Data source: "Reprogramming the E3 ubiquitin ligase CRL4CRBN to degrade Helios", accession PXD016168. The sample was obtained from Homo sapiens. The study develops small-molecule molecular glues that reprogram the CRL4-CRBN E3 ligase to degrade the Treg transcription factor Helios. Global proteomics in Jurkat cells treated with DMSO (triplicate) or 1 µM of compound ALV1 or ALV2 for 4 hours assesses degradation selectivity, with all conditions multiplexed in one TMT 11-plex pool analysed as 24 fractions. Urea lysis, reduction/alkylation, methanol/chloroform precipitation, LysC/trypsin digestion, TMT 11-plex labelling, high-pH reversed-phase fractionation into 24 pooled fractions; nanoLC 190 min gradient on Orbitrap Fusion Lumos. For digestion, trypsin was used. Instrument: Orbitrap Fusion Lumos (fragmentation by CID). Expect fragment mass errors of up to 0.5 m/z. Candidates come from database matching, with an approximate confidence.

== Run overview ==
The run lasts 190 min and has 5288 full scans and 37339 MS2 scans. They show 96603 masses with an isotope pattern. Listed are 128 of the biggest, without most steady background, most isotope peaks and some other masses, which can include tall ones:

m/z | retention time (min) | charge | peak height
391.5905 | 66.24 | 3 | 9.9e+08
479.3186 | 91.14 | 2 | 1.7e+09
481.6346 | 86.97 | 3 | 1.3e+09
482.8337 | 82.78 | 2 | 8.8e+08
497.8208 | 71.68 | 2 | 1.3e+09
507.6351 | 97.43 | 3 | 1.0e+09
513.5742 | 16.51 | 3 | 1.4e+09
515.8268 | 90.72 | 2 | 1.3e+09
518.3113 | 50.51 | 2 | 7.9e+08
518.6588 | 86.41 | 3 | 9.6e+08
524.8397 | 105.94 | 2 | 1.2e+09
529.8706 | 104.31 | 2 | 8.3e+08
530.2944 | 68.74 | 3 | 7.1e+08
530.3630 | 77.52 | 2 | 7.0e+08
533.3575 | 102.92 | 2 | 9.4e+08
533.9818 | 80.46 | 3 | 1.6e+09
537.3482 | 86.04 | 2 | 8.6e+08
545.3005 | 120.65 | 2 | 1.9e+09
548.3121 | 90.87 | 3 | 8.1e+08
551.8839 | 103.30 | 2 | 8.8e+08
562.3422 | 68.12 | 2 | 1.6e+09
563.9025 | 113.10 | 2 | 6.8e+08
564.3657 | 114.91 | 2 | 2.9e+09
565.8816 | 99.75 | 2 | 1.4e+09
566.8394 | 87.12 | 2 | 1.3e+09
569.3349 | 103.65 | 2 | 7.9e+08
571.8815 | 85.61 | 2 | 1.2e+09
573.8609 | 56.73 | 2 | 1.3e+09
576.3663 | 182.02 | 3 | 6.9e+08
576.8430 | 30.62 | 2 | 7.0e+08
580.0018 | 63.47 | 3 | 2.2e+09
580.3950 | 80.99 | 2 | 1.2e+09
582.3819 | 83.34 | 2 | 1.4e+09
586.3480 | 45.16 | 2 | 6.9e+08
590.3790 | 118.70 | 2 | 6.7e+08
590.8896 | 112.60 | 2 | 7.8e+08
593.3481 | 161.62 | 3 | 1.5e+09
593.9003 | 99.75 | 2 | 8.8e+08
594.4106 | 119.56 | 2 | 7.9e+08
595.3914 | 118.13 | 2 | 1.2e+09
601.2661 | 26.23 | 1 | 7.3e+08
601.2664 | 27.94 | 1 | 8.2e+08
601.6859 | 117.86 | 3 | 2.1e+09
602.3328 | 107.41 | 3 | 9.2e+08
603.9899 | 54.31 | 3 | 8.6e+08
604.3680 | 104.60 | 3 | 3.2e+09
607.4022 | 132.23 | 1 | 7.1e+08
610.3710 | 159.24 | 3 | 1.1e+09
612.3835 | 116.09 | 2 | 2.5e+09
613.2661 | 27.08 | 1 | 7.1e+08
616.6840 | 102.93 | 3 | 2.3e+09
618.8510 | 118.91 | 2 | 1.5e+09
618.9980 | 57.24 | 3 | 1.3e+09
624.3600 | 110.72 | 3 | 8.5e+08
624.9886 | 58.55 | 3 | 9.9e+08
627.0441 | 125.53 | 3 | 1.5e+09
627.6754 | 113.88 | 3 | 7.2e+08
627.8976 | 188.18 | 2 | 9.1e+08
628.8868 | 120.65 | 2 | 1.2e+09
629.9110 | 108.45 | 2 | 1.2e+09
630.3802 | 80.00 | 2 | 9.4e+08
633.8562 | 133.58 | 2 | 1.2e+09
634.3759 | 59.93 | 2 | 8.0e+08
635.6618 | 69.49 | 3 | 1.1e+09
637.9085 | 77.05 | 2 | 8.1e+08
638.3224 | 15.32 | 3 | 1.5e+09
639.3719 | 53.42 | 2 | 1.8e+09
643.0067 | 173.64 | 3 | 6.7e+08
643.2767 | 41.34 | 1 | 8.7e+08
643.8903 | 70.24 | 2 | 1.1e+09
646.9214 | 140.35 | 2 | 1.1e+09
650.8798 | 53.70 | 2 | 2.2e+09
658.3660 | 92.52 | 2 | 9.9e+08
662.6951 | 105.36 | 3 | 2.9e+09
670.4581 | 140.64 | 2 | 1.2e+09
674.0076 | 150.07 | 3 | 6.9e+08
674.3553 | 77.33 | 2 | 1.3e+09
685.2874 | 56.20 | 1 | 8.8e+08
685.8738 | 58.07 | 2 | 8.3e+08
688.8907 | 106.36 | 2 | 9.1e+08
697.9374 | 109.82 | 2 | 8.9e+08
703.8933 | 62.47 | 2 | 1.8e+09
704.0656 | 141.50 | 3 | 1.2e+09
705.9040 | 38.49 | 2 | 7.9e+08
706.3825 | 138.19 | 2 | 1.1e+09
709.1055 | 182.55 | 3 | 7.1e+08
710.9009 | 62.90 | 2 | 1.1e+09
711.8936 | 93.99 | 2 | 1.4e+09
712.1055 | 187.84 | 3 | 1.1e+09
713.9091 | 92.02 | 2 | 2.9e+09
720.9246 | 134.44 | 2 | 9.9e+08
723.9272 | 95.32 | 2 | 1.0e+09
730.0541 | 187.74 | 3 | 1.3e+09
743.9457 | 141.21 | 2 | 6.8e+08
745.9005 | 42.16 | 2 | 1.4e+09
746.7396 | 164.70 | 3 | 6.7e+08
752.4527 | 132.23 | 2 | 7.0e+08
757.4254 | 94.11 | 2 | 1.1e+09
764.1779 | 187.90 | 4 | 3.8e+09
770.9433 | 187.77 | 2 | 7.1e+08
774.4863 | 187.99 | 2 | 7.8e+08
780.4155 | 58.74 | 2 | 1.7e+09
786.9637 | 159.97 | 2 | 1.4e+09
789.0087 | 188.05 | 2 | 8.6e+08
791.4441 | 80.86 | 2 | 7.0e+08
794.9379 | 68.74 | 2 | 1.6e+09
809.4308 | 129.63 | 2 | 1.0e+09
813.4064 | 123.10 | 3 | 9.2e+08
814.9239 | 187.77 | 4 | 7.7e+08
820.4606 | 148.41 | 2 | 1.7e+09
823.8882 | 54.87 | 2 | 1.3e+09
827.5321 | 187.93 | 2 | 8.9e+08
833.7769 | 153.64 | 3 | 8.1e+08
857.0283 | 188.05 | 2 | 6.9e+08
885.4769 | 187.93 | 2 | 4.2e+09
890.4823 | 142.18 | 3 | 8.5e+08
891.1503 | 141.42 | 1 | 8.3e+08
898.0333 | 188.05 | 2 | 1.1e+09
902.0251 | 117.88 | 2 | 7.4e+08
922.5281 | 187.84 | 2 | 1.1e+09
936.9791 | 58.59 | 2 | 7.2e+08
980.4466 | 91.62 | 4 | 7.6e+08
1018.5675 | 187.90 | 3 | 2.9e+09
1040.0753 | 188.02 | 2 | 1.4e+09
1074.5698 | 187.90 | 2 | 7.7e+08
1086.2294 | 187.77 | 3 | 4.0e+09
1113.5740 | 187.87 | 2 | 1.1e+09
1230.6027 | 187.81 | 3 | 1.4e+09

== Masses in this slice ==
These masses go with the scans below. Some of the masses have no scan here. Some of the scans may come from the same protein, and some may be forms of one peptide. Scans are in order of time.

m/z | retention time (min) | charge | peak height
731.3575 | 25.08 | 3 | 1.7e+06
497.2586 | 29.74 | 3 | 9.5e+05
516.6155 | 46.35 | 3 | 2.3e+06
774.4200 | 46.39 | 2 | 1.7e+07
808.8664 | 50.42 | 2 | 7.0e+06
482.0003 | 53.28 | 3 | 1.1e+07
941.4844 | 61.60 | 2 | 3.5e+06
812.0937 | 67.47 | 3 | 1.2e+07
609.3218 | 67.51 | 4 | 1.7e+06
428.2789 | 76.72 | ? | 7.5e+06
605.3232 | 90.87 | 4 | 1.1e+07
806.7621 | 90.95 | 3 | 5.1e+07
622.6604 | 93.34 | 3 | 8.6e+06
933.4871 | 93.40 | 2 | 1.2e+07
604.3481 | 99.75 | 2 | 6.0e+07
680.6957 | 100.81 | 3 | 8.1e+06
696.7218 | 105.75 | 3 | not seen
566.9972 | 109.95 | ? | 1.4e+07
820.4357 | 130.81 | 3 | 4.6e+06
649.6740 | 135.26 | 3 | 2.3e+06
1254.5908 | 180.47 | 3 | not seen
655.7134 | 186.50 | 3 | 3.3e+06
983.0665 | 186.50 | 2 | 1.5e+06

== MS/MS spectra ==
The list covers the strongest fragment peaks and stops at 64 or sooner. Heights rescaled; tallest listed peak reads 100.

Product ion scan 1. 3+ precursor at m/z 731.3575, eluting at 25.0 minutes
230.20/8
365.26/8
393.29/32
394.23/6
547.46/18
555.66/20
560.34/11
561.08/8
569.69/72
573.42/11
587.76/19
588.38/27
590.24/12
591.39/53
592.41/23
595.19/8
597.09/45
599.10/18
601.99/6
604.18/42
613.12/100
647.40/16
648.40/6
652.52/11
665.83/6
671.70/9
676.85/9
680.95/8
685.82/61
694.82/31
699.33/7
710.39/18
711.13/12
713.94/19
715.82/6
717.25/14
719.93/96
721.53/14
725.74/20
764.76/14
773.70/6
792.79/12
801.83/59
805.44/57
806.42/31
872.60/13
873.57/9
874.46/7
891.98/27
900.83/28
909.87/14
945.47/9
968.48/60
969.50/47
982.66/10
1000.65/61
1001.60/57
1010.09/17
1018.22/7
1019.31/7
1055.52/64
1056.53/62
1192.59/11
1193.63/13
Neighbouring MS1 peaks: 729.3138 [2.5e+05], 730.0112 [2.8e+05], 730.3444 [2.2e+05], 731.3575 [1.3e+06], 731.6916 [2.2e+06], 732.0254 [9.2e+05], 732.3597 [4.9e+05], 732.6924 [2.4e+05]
Sequence: [TMT6plex]-YPTPPSQHSYASSNAAER
Certainty: 0.99
From: Neurogenic locus notch homolog protein 2 (NOTCH2, Q04721)
Assigned peaks: {"a1": 365.26, "b1": 393.29, "b1+i": 394.23, "y5": 560.34, "b8^2": 569.69, "b3-18": 573.42, "y11-18^2": 587.76, "b3": 591.39, "b3+i": 592.41, "y11^2": 597.09, "b9^2": 613.12, "y6": 647.40, "y6+i": 648.40, "b10^2": 694.82, "precursor-18^3": 725.74, "b12^2": 773.70, "y15^2": 801.83, "y8": 805.44, "y8+i": 806.42, "b6": 872.60, "b6+i": 873.57, "b15^2": 909.87, "y9": 968.48, "b7-18": 982.66, "b7": 1000.65, "y10": 1055.52, "y11": 1192.59}

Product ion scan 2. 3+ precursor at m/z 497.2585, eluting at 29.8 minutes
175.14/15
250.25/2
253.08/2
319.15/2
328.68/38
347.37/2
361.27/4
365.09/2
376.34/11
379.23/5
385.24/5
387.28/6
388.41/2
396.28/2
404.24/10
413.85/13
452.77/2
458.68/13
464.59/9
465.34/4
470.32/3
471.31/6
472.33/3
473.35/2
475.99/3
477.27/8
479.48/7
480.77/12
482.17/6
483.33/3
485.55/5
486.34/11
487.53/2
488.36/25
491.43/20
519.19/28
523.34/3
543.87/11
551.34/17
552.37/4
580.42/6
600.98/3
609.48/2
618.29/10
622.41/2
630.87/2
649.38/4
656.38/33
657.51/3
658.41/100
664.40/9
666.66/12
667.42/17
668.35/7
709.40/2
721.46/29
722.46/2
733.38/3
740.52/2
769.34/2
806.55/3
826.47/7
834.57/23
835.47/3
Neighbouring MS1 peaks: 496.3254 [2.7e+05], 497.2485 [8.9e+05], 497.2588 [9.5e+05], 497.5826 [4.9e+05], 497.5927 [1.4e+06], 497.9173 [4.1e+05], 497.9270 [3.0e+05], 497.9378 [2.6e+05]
Sequence: [TMT6plex]-SAYLGLHDNDR
Certainty: 0.99
From: Putative RNA-binding protein Luc7-like 2 (LUC7L2, Q9Y383) (or a close relative)
Assigned peaks: {"y1": 175.14, "y5^2": 328.68, "b5^2": 361.27, "y6-18^2": 376.34, "y6^2": 385.24, "y3": 404.24, "y7^2": 413.85, "y8^2": 470.32, "b7^2": 486.34, "precursor-18^3": 491.43, "y4": 519.19, "a3": 523.34, "b8^2": 543.87, "b3": 551.34, "b3+i": 552.37, "b9^2": 600.98, "y5": 656.38, "y5+i": 657.51, "b10^2": 658.41, "b4": 664.40, "b5": 721.46, "b5+i": 722.46, "y6": 769.34, "y7": 826.47, "b6": 834.57, "b6+i": 835.47}

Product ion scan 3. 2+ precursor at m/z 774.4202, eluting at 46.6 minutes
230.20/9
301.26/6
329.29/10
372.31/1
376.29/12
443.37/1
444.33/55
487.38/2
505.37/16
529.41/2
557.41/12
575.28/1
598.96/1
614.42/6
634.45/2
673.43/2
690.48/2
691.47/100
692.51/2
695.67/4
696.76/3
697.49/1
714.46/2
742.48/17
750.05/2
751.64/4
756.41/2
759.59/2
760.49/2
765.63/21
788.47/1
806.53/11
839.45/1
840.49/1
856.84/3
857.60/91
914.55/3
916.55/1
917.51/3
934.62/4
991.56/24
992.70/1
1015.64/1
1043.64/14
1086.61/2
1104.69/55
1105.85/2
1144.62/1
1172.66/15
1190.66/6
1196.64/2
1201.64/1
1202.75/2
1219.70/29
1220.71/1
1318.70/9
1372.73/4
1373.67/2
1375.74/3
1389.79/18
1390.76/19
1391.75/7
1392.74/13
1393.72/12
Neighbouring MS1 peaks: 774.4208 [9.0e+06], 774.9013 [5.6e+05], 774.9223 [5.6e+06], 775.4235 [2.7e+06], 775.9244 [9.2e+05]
Sequence: [TMT6plex]-VDLGQN[Deamidated]GEEK[TMT6plex]
Certainty: 0.99
From: CapZ-interacting protein (RCSD1, Q6JBY9)
Assigned peaks: {"a1": 301.26, "b1": 329.29, "y1": 376.29, "b2": 444.33, "y2-18": 487.38, "y2": 505.37, "a3": 529.41, "b3": 557.41, "b4": 614.42, "y3": 634.45, "y4-18": 673.43, "y4": 691.47, "y4+i": 692.51, "a5": 714.46, "b5": 742.48, "precursor-18^2": 765.63, "y5-18": 788.47, "y5": 806.53, "b6": 857.60, "b7": 914.55, "y6-18": 916.55, "y6-17": 917.51, "y6": 934.62, "y7": 991.56, "y7+i": 992.70, "b8": 1043.64, "y8-18": 1086.61, "y8": 1104.69, "y8+i": 1105.85, "b9": 1172.66, "y9-18": 1201.64, "y9": 1219.70, "y9+i": 1220.71}

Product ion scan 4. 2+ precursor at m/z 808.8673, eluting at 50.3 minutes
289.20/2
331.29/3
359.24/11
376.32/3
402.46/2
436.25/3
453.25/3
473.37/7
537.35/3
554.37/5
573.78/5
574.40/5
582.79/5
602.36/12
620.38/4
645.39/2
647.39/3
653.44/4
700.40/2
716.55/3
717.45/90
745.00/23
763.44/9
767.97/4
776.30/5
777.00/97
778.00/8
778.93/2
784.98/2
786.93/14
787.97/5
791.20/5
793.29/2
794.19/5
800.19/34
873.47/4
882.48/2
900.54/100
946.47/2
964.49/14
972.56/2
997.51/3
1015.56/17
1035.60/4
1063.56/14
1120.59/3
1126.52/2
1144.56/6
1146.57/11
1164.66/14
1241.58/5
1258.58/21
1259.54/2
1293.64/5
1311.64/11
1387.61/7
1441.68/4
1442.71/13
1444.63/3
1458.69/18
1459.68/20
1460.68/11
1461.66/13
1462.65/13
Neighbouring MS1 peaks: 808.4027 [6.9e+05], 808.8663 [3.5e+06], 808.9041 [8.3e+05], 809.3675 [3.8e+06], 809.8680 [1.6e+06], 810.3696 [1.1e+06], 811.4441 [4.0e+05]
Sequence: [TMT6plex]-ENEDSC[Carbamidomethyl]VTFMR
Certainty: 0.99
From: DNA nucleotidylexotransferase (DNTT, P04053)
Assigned peaks: {"y2-17": 289.20, "a1": 331.29, "b1": 359.24, "y3-17": 436.25, "y3": 453.25, "b2": 473.37, "y4-17": 537.35, "y4": 554.37, "a3": 574.40, "b3": 602.36, "y5": 653.44, "b4-17": 700.40, "b4": 717.45, "precursor-18^2": 800.19, "y7-18": 882.48, "y7": 900.54, "b6-18": 946.47, "b6": 964.49, "y8-18": 997.51, "y8": 1015.56, "a7": 1035.60, "b7": 1063.56, "y9-18": 1126.52, "y9": 1144.56, "b8-18": 1146.57, "b8": 1164.66, "y10-17": 1241.58, "y10": 1258.58, "y10+i": 1259.54, "b9-18": 1293.64, "b9": 1311.64, "b10": 1442.71}

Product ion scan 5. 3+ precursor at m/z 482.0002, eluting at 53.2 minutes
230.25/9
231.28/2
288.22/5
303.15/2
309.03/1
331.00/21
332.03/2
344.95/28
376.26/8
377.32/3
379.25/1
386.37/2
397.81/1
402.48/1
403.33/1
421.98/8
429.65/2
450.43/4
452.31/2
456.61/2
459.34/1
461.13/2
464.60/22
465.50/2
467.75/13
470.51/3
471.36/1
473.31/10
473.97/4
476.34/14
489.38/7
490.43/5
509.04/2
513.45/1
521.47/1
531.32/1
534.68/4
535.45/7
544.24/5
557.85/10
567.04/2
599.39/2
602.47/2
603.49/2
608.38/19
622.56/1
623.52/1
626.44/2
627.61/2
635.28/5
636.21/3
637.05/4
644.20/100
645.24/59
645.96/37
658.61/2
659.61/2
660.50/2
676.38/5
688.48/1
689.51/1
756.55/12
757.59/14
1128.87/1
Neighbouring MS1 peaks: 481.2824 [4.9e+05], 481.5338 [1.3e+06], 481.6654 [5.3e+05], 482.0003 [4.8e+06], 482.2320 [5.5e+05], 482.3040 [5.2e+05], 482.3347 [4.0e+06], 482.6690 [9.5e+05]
Sequence: [TMT6plex]-TK[TMT6plex]PGILK[TMT6plex]
Certainty: 0.99
From: E3 ubiquitin-protein ligase MSL2 (MSL2, Q9HCI7)
Assigned peaks: {"b2^2": 344.95, "y1": 376.26, "y1+i": 377.32, "b4^2": 421.98, "precursor-18^3": 476.34, "y2": 489.38, "y6^2": 557.85, "y3": 602.47, "y4": 659.61, "y5": 756.55, "a3": 757.59}

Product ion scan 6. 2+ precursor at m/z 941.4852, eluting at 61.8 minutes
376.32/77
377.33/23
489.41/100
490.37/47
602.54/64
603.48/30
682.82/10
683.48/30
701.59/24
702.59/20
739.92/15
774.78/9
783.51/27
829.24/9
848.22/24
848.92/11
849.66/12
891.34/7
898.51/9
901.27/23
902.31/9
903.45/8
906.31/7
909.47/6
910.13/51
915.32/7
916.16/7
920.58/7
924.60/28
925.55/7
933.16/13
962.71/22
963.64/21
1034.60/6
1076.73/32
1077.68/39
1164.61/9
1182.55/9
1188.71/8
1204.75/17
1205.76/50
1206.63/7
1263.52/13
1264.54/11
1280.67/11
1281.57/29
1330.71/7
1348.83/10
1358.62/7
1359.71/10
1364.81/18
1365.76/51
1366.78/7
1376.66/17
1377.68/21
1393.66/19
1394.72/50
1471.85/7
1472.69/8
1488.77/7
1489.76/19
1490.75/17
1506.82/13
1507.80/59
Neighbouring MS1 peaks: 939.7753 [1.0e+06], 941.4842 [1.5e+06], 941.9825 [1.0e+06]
Sequence: TSESLC[Carbamidomethyl]QNNM[Oxidation]VILK[TMT6plex]
Certainty: 0.99
From: Exportin-1 (XPO1, O14980)
Assigned peaks: {"y1": 376.32, "y1+i": 377.33, "y2": 489.41, "y3": 602.54, "y3+i": 603.48, "y4": 701.59, "b8": 920.58, "y6": 962.71, "b9": 1034.60, "y7": 1076.73, "y8": 1204.75, "b11-17": 1263.52, "b11-17+i": 1264.54, "b11": 1280.67, "y9": 1364.81, "b12-17": 1376.66, "b12": 1393.66, "b13-18": 1488.77, "b13-17": 1489.76, "b13-17+i": 1490.75, "b13": 1506.82}

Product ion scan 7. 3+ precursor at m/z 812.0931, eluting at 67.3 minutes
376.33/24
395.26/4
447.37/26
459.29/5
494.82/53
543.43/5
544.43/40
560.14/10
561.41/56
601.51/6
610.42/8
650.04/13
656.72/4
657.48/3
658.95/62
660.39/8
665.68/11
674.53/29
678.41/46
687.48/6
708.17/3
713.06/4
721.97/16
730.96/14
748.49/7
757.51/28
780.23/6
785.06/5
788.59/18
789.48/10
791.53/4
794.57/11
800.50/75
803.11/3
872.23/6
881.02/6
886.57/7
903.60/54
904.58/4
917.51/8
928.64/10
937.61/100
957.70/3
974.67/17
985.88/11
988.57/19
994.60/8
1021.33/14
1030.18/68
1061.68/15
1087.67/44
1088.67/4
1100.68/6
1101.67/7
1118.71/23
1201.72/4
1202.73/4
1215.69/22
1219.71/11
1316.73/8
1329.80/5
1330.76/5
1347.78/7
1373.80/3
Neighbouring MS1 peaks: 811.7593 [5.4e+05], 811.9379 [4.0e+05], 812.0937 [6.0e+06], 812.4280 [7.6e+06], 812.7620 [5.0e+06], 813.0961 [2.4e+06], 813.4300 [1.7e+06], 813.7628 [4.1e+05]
Sequence: [TMT6plex]-SPM[Oxidation]VEQAVQTGSADNLNAK[TMT6plex]
Certainty: 0.99
From: Protein LSM14 homolog B (LSM14B, Q9BX40)
Assigned peaks: {"y1": 376.33, "y2": 447.37, "b7^2": 494.82, "y3-17 or b8^2": 544.43, "y9^2": 560.14, "y3 or b3": 561.41, "y10-18^2": 601.51, "y10^2": 610.42, "b10-18^2": 650.04, "b10^2": 658.95, "b4": 660.39, "y11-18^2": 665.68, "y4": 674.53, "b11-18^2": 678.41, "b11^2": 687.48, "b12-18^2": 721.97, "b12^2": 730.96, "b13-18^2": 757.51, "y5": 788.59, "b15^2": 881.02, "y6-17": 886.57, "y6": 903.60, "y6+i": 904.58, "b6": 917.51, "b16-18^2 or y16-18^2": 928.64, "y16^2 or b16^2": 937.61, "y7-17": 957.70, "y7": 974.67, "b7": 988.57, "b17^2": 994.60, "b18-18^2": 1021.33, "b18^2": 1030.18, "y8": 1061.68, "b8": 1087.67, "b8+i": 1088.67, "y9-18": 1100.68, "y9-17": 1101.67, "y9": 1118.71, "y10-18": 1201.72, "b9": 1215.69, "y10": 1219.71, "b10": 1316.73, "y11-18": 1329.80, "y11": 1347.78, "b11": 1373.80}

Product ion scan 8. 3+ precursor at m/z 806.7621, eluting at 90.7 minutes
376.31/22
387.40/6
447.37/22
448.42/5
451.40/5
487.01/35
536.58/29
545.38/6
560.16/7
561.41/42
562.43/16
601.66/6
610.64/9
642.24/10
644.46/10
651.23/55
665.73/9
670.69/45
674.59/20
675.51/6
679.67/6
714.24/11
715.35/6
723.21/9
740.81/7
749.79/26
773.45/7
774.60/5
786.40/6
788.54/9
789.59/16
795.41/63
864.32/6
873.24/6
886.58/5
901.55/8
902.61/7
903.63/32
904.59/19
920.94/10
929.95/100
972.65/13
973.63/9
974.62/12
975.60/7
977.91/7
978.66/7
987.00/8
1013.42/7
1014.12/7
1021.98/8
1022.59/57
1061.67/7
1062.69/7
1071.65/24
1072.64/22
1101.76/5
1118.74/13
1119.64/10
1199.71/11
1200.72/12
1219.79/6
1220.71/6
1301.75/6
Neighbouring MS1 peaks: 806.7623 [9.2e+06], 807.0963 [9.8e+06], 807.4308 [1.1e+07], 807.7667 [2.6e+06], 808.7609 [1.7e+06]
Compared with scan 7, the neutral mass is about 15.99 Da lighter. Shared peaks include scan 7's y5, y6, y7, y8, y9, y9^2, y10 and y10^2. Moved by the same mass, divided by the ion's charge: that scan's b4 to 644.46, b6 to 901.55, b7 to 972.65, b7^2 to 487.01, b8 to 1071.65.
Sequence: [TMT6plex]-SPMVEQAVQTGSADNLNAK[TMT6plex]
Certainty: 0.99
From: Protein LSM14 homolog B (LSM14B, Q9BX40)
Assigned peaks: {"y1": 376.31, "y2": 447.37, "y2+i": 448.42, "b7^2": 487.01, "b8^2": 536.58, "b3": 545.38, "y9^2": 560.16, "y3": 561.41, "y3+i": 562.43, "y10^2": 610.64, "b4": 644.46, "b10^2": 651.23, "b11-18^2": 670.69, "y4 or y11^2": 674.59, "b11^2": 679.67, "b12^2": 723.21, "b5": 773.45, "y5": 788.54, "b15^2": 873.24, "y6-17": 886.58, "b6": 901.55, "y6": 903.63, "y6+i": 904.59, "b16^2": 929.95, "b7": 972.65, "b7+i": 973.63, "y7": 974.62, "y7+i": 975.60, "b18^2": 1021.98, "y8": 1061.67, "b8": 1071.65, "y9": 1118.74, "y9+i": 1119.64, "b9": 1199.71, "y10": 1219.79}

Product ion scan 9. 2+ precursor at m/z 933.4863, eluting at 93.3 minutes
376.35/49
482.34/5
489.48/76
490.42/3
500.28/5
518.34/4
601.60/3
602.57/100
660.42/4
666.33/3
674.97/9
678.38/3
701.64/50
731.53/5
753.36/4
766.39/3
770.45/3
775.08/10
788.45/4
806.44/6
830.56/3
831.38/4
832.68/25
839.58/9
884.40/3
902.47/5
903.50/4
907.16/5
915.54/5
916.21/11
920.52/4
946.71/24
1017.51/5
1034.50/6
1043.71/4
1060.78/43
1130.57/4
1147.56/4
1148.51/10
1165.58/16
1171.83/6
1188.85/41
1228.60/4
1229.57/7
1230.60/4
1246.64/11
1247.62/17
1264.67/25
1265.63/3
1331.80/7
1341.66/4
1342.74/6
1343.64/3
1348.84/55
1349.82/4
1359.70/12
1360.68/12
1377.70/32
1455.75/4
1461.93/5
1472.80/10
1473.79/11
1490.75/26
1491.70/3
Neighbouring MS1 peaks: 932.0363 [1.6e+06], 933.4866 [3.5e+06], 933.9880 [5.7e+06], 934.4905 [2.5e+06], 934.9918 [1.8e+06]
Relative to scan 6, this peptide measures about 16.00 Da lighter. Recurring here: scan 6's b8, b9, y1, y2, y3 and y4. Moved by the same mass: scan 6's b11 to 1264.67, b12 to 1377.70, b13 to 1490.75, y6 to 946.71, y7 to 1060.78.
Sequence: TSESLC[Carbamidomethyl]QNNMVILK[TMT6plex]
Certainty: 0.99
From: Exportin-1 (XPO1, O14980)
Assigned peaks: {"y1": 376.35, "y2": 489.48, "b5-18": 500.28, "b5": 518.34, "y3": 602.57, "b6-18": 660.42, "y9^2": 674.97, "b6": 678.38, "y4": 701.64, "y10^2": 731.53, "y11^2": 775.08, "b7-18": 788.45, "b7": 806.44, "y5": 832.68, "y12^2": 839.58, "b8-18": 902.47, "b8": 920.52, "y6": 946.71, "b9-17": 1017.51, "b9": 1034.50, "y7-17": 1043.71, "y7": 1060.78, "b10-18": 1147.56, "b10-17": 1148.51, "b10": 1165.58, "y8-17": 1171.83, "y8": 1188.85, "b11-18": 1246.64, "b11-17": 1247.62, "b11": 1264.67, "b11+i": 1265.63, "y9-17": 1331.80, "y9": 1348.84, "b12-18": 1359.70, "b12-17": 1360.68, "b12": 1377.70, "y10": 1461.93, "b13-18": 1472.80, "b13-17": 1473.79, "b13": 1490.75, "b13+i": 1491.70}

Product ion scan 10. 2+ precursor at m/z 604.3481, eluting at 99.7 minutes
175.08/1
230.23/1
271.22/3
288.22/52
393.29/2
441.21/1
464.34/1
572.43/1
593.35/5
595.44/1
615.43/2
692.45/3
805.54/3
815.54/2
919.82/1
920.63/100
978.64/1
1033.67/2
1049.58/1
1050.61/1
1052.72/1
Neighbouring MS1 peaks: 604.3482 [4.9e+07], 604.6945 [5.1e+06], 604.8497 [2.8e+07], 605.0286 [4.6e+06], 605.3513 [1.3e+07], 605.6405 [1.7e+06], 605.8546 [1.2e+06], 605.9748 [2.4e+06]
Sequence: [TMT6plex]-YAEVLDLR
Certainty: 0.99
From: DNA-directed RNA polymerase I subunit RPA1 (POLR1A, O95602)
Assigned peaks: {"y2-17": 271.22, "y2": 288.22, "b1": 393.29, "b2": 464.34, "b3": 593.35, "y5": 615.43, "b4": 692.45, "b5": 805.54, "y7": 815.54, "b6": 920.63, "b7": 1033.67}

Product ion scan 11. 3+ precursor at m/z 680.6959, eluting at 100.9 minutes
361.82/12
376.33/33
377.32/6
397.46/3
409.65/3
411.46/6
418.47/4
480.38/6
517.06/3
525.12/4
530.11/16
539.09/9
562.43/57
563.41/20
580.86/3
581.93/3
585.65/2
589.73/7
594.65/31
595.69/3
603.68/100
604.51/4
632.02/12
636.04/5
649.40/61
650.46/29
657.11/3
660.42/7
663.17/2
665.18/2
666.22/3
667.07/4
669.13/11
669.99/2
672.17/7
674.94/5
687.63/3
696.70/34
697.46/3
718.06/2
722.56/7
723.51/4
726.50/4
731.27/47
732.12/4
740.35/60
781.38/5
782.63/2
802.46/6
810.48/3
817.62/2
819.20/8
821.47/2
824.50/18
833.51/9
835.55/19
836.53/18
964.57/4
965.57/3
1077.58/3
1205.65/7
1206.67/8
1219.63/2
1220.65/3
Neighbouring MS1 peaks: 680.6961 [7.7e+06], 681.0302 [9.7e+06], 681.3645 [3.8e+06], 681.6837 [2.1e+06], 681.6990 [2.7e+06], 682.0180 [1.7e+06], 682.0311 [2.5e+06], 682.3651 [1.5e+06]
Sequence: [TMT6plex]-LHNQVN[Ammonia-loss]GTEWSWK[TMT6plex]
Certainty: 0.70
Competing matches: another sequence or form [0.30]
From: Exportin-1 (XPO1, O14980), if the peptide is right
Assigned peaks: {"b4^2": 361.82, "y1": 376.33, "y1+i": 377.32, "b2": 480.38, "b8-18^2": 530.11, "b8^2": 539.09, "y2": 562.43, "y2+i": 563.41, "b9^2": 603.68, "y3": 649.40, "y3+i": 650.46, "b10^2": 696.70, "b4": 722.56, "b4+i": 723.51, "b11^2": 740.35, "b5": 821.47, "y4": 835.55, "y5": 964.57, "y5+i": 965.57, "b9": 1205.65, "y8": 1219.63}

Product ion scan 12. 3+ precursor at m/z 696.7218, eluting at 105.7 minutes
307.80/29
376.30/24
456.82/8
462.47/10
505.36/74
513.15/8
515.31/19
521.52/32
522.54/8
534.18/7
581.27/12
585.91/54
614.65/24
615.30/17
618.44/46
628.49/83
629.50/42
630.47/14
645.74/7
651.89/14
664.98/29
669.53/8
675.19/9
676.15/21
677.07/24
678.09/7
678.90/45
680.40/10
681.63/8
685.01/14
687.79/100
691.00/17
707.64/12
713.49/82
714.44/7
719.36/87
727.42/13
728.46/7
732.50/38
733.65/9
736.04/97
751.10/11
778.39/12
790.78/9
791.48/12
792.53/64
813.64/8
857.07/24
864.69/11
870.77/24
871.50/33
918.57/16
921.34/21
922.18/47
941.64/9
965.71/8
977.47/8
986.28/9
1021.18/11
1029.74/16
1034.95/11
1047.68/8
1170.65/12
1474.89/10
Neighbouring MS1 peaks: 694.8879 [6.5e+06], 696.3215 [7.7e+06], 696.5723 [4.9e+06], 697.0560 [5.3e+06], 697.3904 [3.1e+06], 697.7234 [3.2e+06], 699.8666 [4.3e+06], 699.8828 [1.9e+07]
Sequence: [TMT6plex]-RIDQAVEEWNIEK[TMT6plex]
Certainty: 0.99
From: Protein FAM204A (FAM204A, Q9H8W3)
Assigned peaks: {"b3^2": 307.80, "y1": 376.30, "b6^2": 456.82, "y2": 505.36, "y6-18^2": 515.31, "b7^2": 521.52, "b8^2": 585.91, "y3": 618.44, "y9-18^2": 664.98, "b9^2": 678.90, "precursor-18^3": 691.00, "y4": 732.50, "y4+i": 733.65, "b10^2": 736.04, "b11^2": 792.53, "b5": 813.64, "b12^2": 857.07, "y5": 918.57, "y6": 1047.68, "b8": 1170.65, "y10": 1474.89}

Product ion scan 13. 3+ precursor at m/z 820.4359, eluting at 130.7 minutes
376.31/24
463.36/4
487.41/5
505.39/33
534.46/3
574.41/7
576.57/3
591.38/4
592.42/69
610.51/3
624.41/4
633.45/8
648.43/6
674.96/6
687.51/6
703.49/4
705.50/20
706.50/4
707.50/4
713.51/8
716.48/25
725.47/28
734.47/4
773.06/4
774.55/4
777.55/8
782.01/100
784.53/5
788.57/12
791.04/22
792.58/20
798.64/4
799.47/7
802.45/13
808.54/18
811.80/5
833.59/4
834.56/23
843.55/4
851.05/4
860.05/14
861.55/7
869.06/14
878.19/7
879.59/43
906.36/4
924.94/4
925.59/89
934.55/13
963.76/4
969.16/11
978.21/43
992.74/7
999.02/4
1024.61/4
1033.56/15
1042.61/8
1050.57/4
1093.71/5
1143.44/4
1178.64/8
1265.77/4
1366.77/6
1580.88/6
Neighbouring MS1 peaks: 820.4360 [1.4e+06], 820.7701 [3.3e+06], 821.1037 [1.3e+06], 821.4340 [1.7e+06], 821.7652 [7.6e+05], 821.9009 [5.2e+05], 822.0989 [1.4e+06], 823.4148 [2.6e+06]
Sequence: [TMT6plex]-SLAFEEGSQSTTISSLSEK[TMT6plex]
Certainty: 0.99
From: Serine-protein kinase ATM (ATM, Q13315)
Assigned peaks: {"y1": 376.31, "y2-18": 487.41, "y2": 505.39, "y3-18": 574.41, "y3": 592.42, "b10-18^2": 624.41, "b4": 648.43, "b11-18^2": 674.96, "y4-18": 687.51, "y4": 705.50, "y4+i": 706.50, "b12-18^2": 725.47, "b12^2": 734.47, "y5-18": 774.55, "b13-18^2": 782.01, "b13^2": 791.04, "y5": 792.58, "b14^2": 834.56, "y6-18": 861.55, "b15-18^2": 869.06, "b15^2": 878.19, "y6": 879.59, "b16-18^2": 925.59, "b16^2": 934.55, "b17-18^2": 969.16, "b17^2": 978.21, "y7": 992.74, "b18-18^2 or b8-17": 1033.56, "b18^2": 1042.61, "b8": 1050.57, "y8": 1093.71, "b9": 1178.64, "b10": 1265.77, "b11": 1366.77, "b13": 1580.88}

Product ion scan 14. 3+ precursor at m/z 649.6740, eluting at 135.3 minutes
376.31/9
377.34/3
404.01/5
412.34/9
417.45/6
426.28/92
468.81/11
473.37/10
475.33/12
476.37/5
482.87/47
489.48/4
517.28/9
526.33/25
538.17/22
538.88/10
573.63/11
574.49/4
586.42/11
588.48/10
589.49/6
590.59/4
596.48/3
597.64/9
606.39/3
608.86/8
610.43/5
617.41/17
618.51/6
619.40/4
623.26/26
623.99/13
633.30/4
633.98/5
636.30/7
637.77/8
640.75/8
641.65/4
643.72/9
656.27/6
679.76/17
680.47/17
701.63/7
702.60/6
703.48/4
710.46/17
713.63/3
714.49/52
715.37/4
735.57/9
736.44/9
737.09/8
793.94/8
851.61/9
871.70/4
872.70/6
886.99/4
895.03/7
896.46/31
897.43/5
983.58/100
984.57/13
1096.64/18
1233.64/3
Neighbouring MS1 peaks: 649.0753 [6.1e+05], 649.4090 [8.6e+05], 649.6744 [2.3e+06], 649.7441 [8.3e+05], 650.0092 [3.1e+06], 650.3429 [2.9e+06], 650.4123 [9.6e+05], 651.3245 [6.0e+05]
Sequence: [TMT6plex]-EGGIQHISWSYVWR
Certainty: 0.99
From: U11/U12 small nuclear ribonucleoprotein 25 kDa protein (SNRNP25, Q9BV90)
Assigned peaks: {"y9^3": 412.34, "b6^2": 426.28, "b3": 473.37, "b7^2": 482.87, "b8-18^2": 517.28, "b8^2": 526.33, "b4": 586.42, "y4-17": 606.39, "b9-18^2": 610.43, "y9^2": 617.41, "y4": 623.26, "precursor-18^3": 643.72, "y5": 710.46, "b5": 714.49, "b5+i": 715.37, "b11-18^2": 735.57, "b12^2": 793.94, "b6": 851.61, "b13^2": 886.99, "y6": 896.46, "y6+i": 897.43, "y7": 983.58, "y7+i": 984.57, "y8": 1096.64, "y9": 1233.64}

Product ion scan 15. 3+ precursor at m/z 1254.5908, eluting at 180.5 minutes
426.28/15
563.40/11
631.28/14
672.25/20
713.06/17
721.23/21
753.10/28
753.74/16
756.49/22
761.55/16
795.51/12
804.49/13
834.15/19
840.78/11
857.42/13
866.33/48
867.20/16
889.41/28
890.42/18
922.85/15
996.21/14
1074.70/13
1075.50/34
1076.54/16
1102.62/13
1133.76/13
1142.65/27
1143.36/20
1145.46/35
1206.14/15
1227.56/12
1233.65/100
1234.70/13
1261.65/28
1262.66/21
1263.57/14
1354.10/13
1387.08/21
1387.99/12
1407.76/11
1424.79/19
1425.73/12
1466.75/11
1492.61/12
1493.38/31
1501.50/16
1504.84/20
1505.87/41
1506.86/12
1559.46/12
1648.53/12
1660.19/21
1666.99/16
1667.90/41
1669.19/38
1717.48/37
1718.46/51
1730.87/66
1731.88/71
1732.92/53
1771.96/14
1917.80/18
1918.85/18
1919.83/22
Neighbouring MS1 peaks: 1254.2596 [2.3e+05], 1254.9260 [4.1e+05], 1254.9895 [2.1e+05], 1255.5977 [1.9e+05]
Sequence: [TMT6plex]-VDSDDQWGEYSC[Carbamidomethyl]VFLPEPM[Oxidation]GTANIQLHGPPR picked at isotope +1
Certainty: 0.80
Competing matches: another sequence or form [0.20]
From: Basigin (BSG, P35613), if the peptide is right
Assigned peaks: {"y4": 426.28, "y5": 563.40, "b9^2 or y12^2": 631.28, "b10^2": 713.06, "y14^2": 753.10, "b11^2": 756.49, "y7": 804.49, "y22^3": 834.15, "y16^2": 866.33, "b6": 889.41, "b6+i": 890.42, "y17^2": 922.85, "y18^2": 996.21, "b7": 1075.50, "b7+i": 1076.54, "y10": 1102.62, "b9": 1261.65, "b9+i": 1262.66, "y13": 1407.76, "y14": 1504.84, "y16": 1730.87, "y16+i": 1731.88, "b14": 1917.80, "b14+i": 1918.85}

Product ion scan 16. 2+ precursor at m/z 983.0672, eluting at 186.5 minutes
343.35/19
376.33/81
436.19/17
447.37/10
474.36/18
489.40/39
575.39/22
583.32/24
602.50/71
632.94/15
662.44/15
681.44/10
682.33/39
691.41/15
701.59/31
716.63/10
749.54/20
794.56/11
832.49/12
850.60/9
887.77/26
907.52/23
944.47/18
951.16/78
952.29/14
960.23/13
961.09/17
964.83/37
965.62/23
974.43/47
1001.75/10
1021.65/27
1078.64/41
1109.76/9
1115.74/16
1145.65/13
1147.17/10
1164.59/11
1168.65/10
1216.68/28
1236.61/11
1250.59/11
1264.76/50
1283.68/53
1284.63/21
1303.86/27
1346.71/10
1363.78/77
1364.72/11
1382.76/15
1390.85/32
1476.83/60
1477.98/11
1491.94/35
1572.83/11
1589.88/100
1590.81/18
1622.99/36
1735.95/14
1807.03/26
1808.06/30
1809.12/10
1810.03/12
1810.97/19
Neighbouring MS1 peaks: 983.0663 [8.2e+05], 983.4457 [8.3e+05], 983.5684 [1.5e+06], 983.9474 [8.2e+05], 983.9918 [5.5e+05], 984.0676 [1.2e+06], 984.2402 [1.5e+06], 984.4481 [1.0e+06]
Sequence: [TMT6plex]-LMTSSTNNWVLIK[TMT6plex]
Certainty: 0.99
From: AP-3 complex subunit delta-1 (AP3D1, O14617)
Assigned peaks: {"b1": 343.35, "y1": 376.33, "b2": 474.36, "y2": 489.40, "b3": 575.39, "y3": 602.50, "b4": 662.44, "y4": 701.59, "b5": 749.54, "b6-18": 832.49, "b6": 850.60, "y5": 887.77, "precursor-18^2": 974.43, "y6": 1001.75, "b8": 1078.64, "y7": 1115.74, "y8": 1216.68, "b9": 1264.76, "y9": 1303.86, "b10-17": 1346.71, "b10": 1363.78, "b10+i": 1364.72, "y10": 1390.85, "b11": 1476.83, "b11+i": 1477.98, "y11": 1491.94, "b12-17": 1572.83, "b12": 1589.88, "b12+i": 1590.81, "y12": 1622.99}

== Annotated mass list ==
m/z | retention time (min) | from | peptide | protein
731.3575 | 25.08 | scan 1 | [TMT6plex]-YPTPPSQHSYASSNAAER | NOTCH2
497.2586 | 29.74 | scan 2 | [TMT6plex]-SAYLGLHDNDR | LUC7L2 (or a close relative)
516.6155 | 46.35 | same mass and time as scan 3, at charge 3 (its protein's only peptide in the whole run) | [TMT6plex]-VDLGQN[Deamidated]GEEK[TMT6plex] | RCSD1 (rests on one peptide)
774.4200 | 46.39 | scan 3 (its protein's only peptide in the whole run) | [TMT6plex]-VDLGQN[Deamidated]GEEK[TMT6plex] | RCSD1 (rests on one peptide)
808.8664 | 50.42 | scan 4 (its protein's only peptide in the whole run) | [TMT6plex]-ENEDSC[Carbamidomethyl]VTFMR | DNTT (rests on one peptide)
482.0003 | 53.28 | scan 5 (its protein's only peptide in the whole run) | [TMT6plex]-TK[TMT6plex]PGILK[TMT6plex] | MSL2 (rests on one peptide)
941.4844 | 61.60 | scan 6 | TSESLC[Carbamidomethyl]QNNM[Oxidation]VILK[TMT6plex] | XPO1
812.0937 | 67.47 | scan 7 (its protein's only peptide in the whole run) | [TMT6plex]-SPM[Oxidation]VEQAVQTGSADNLNAK[TMT6plex] | LSM14B (rests on one peptide)
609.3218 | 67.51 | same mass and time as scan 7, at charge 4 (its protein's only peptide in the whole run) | [TMT6plex]-SPM[Oxidation]VEQAVQTGSADNLNAK[TMT6plex] | LSM14B (rests on one peptide)
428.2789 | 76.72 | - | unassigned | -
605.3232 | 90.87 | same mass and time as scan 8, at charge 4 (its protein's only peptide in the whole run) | [TMT6plex]-SPMVEQAVQTGSADNLNAK[TMT6plex] | LSM14B (rests on one peptide)
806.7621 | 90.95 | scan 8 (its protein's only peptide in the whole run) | [TMT6plex]-SPMVEQAVQTGSADNLNAK[TMT6plex] | LSM14B (rests on one peptide)
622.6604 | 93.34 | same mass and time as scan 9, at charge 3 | TSESLC[Carbamidomethyl]QNNMVILK[TMT6plex] | XPO1
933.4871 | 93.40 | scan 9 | TSESLC[Carbamidomethyl]QNNMVILK[TMT6plex] | XPO1
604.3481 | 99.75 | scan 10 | [TMT6plex]-YAEVLDLR | POLR1A
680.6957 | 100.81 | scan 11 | [TMT6plex]-LHNQVN[Ammonia-loss]GTEWSWK[TMT6plex] (uncertain) | XPO1, if the peptide is right
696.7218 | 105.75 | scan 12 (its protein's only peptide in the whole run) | [TMT6plex]-RIDQAVEEWNIEK[TMT6plex] | FAM204A (rests on one peptide)
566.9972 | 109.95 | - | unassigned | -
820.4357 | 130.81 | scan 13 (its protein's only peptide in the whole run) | [TMT6plex]-SLAFEEGSQSTTISSLSEK[TMT6plex] | ATM (rests on one peptide)
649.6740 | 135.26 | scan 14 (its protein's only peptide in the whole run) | [TMT6plex]-EGGIQHISWSYVWR | SNRNP25 (rests on one peptide)
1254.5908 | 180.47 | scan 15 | [TMT6plex]-VDSDDQWGEYSC[Carbamidomethyl]VFLPEPM[Oxidation]GTANIQLHGPPR picked at isotope +1 (uncertain) | BSG, if the peptide is right
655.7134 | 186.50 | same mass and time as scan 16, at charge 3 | [TMT6plex]-LMTSSTNNWVLIK[TMT6plex] | AP3D1
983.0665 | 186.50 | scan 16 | [TMT6plex]-LMTSSTNNWVLIK[TMT6plex] | AP3D1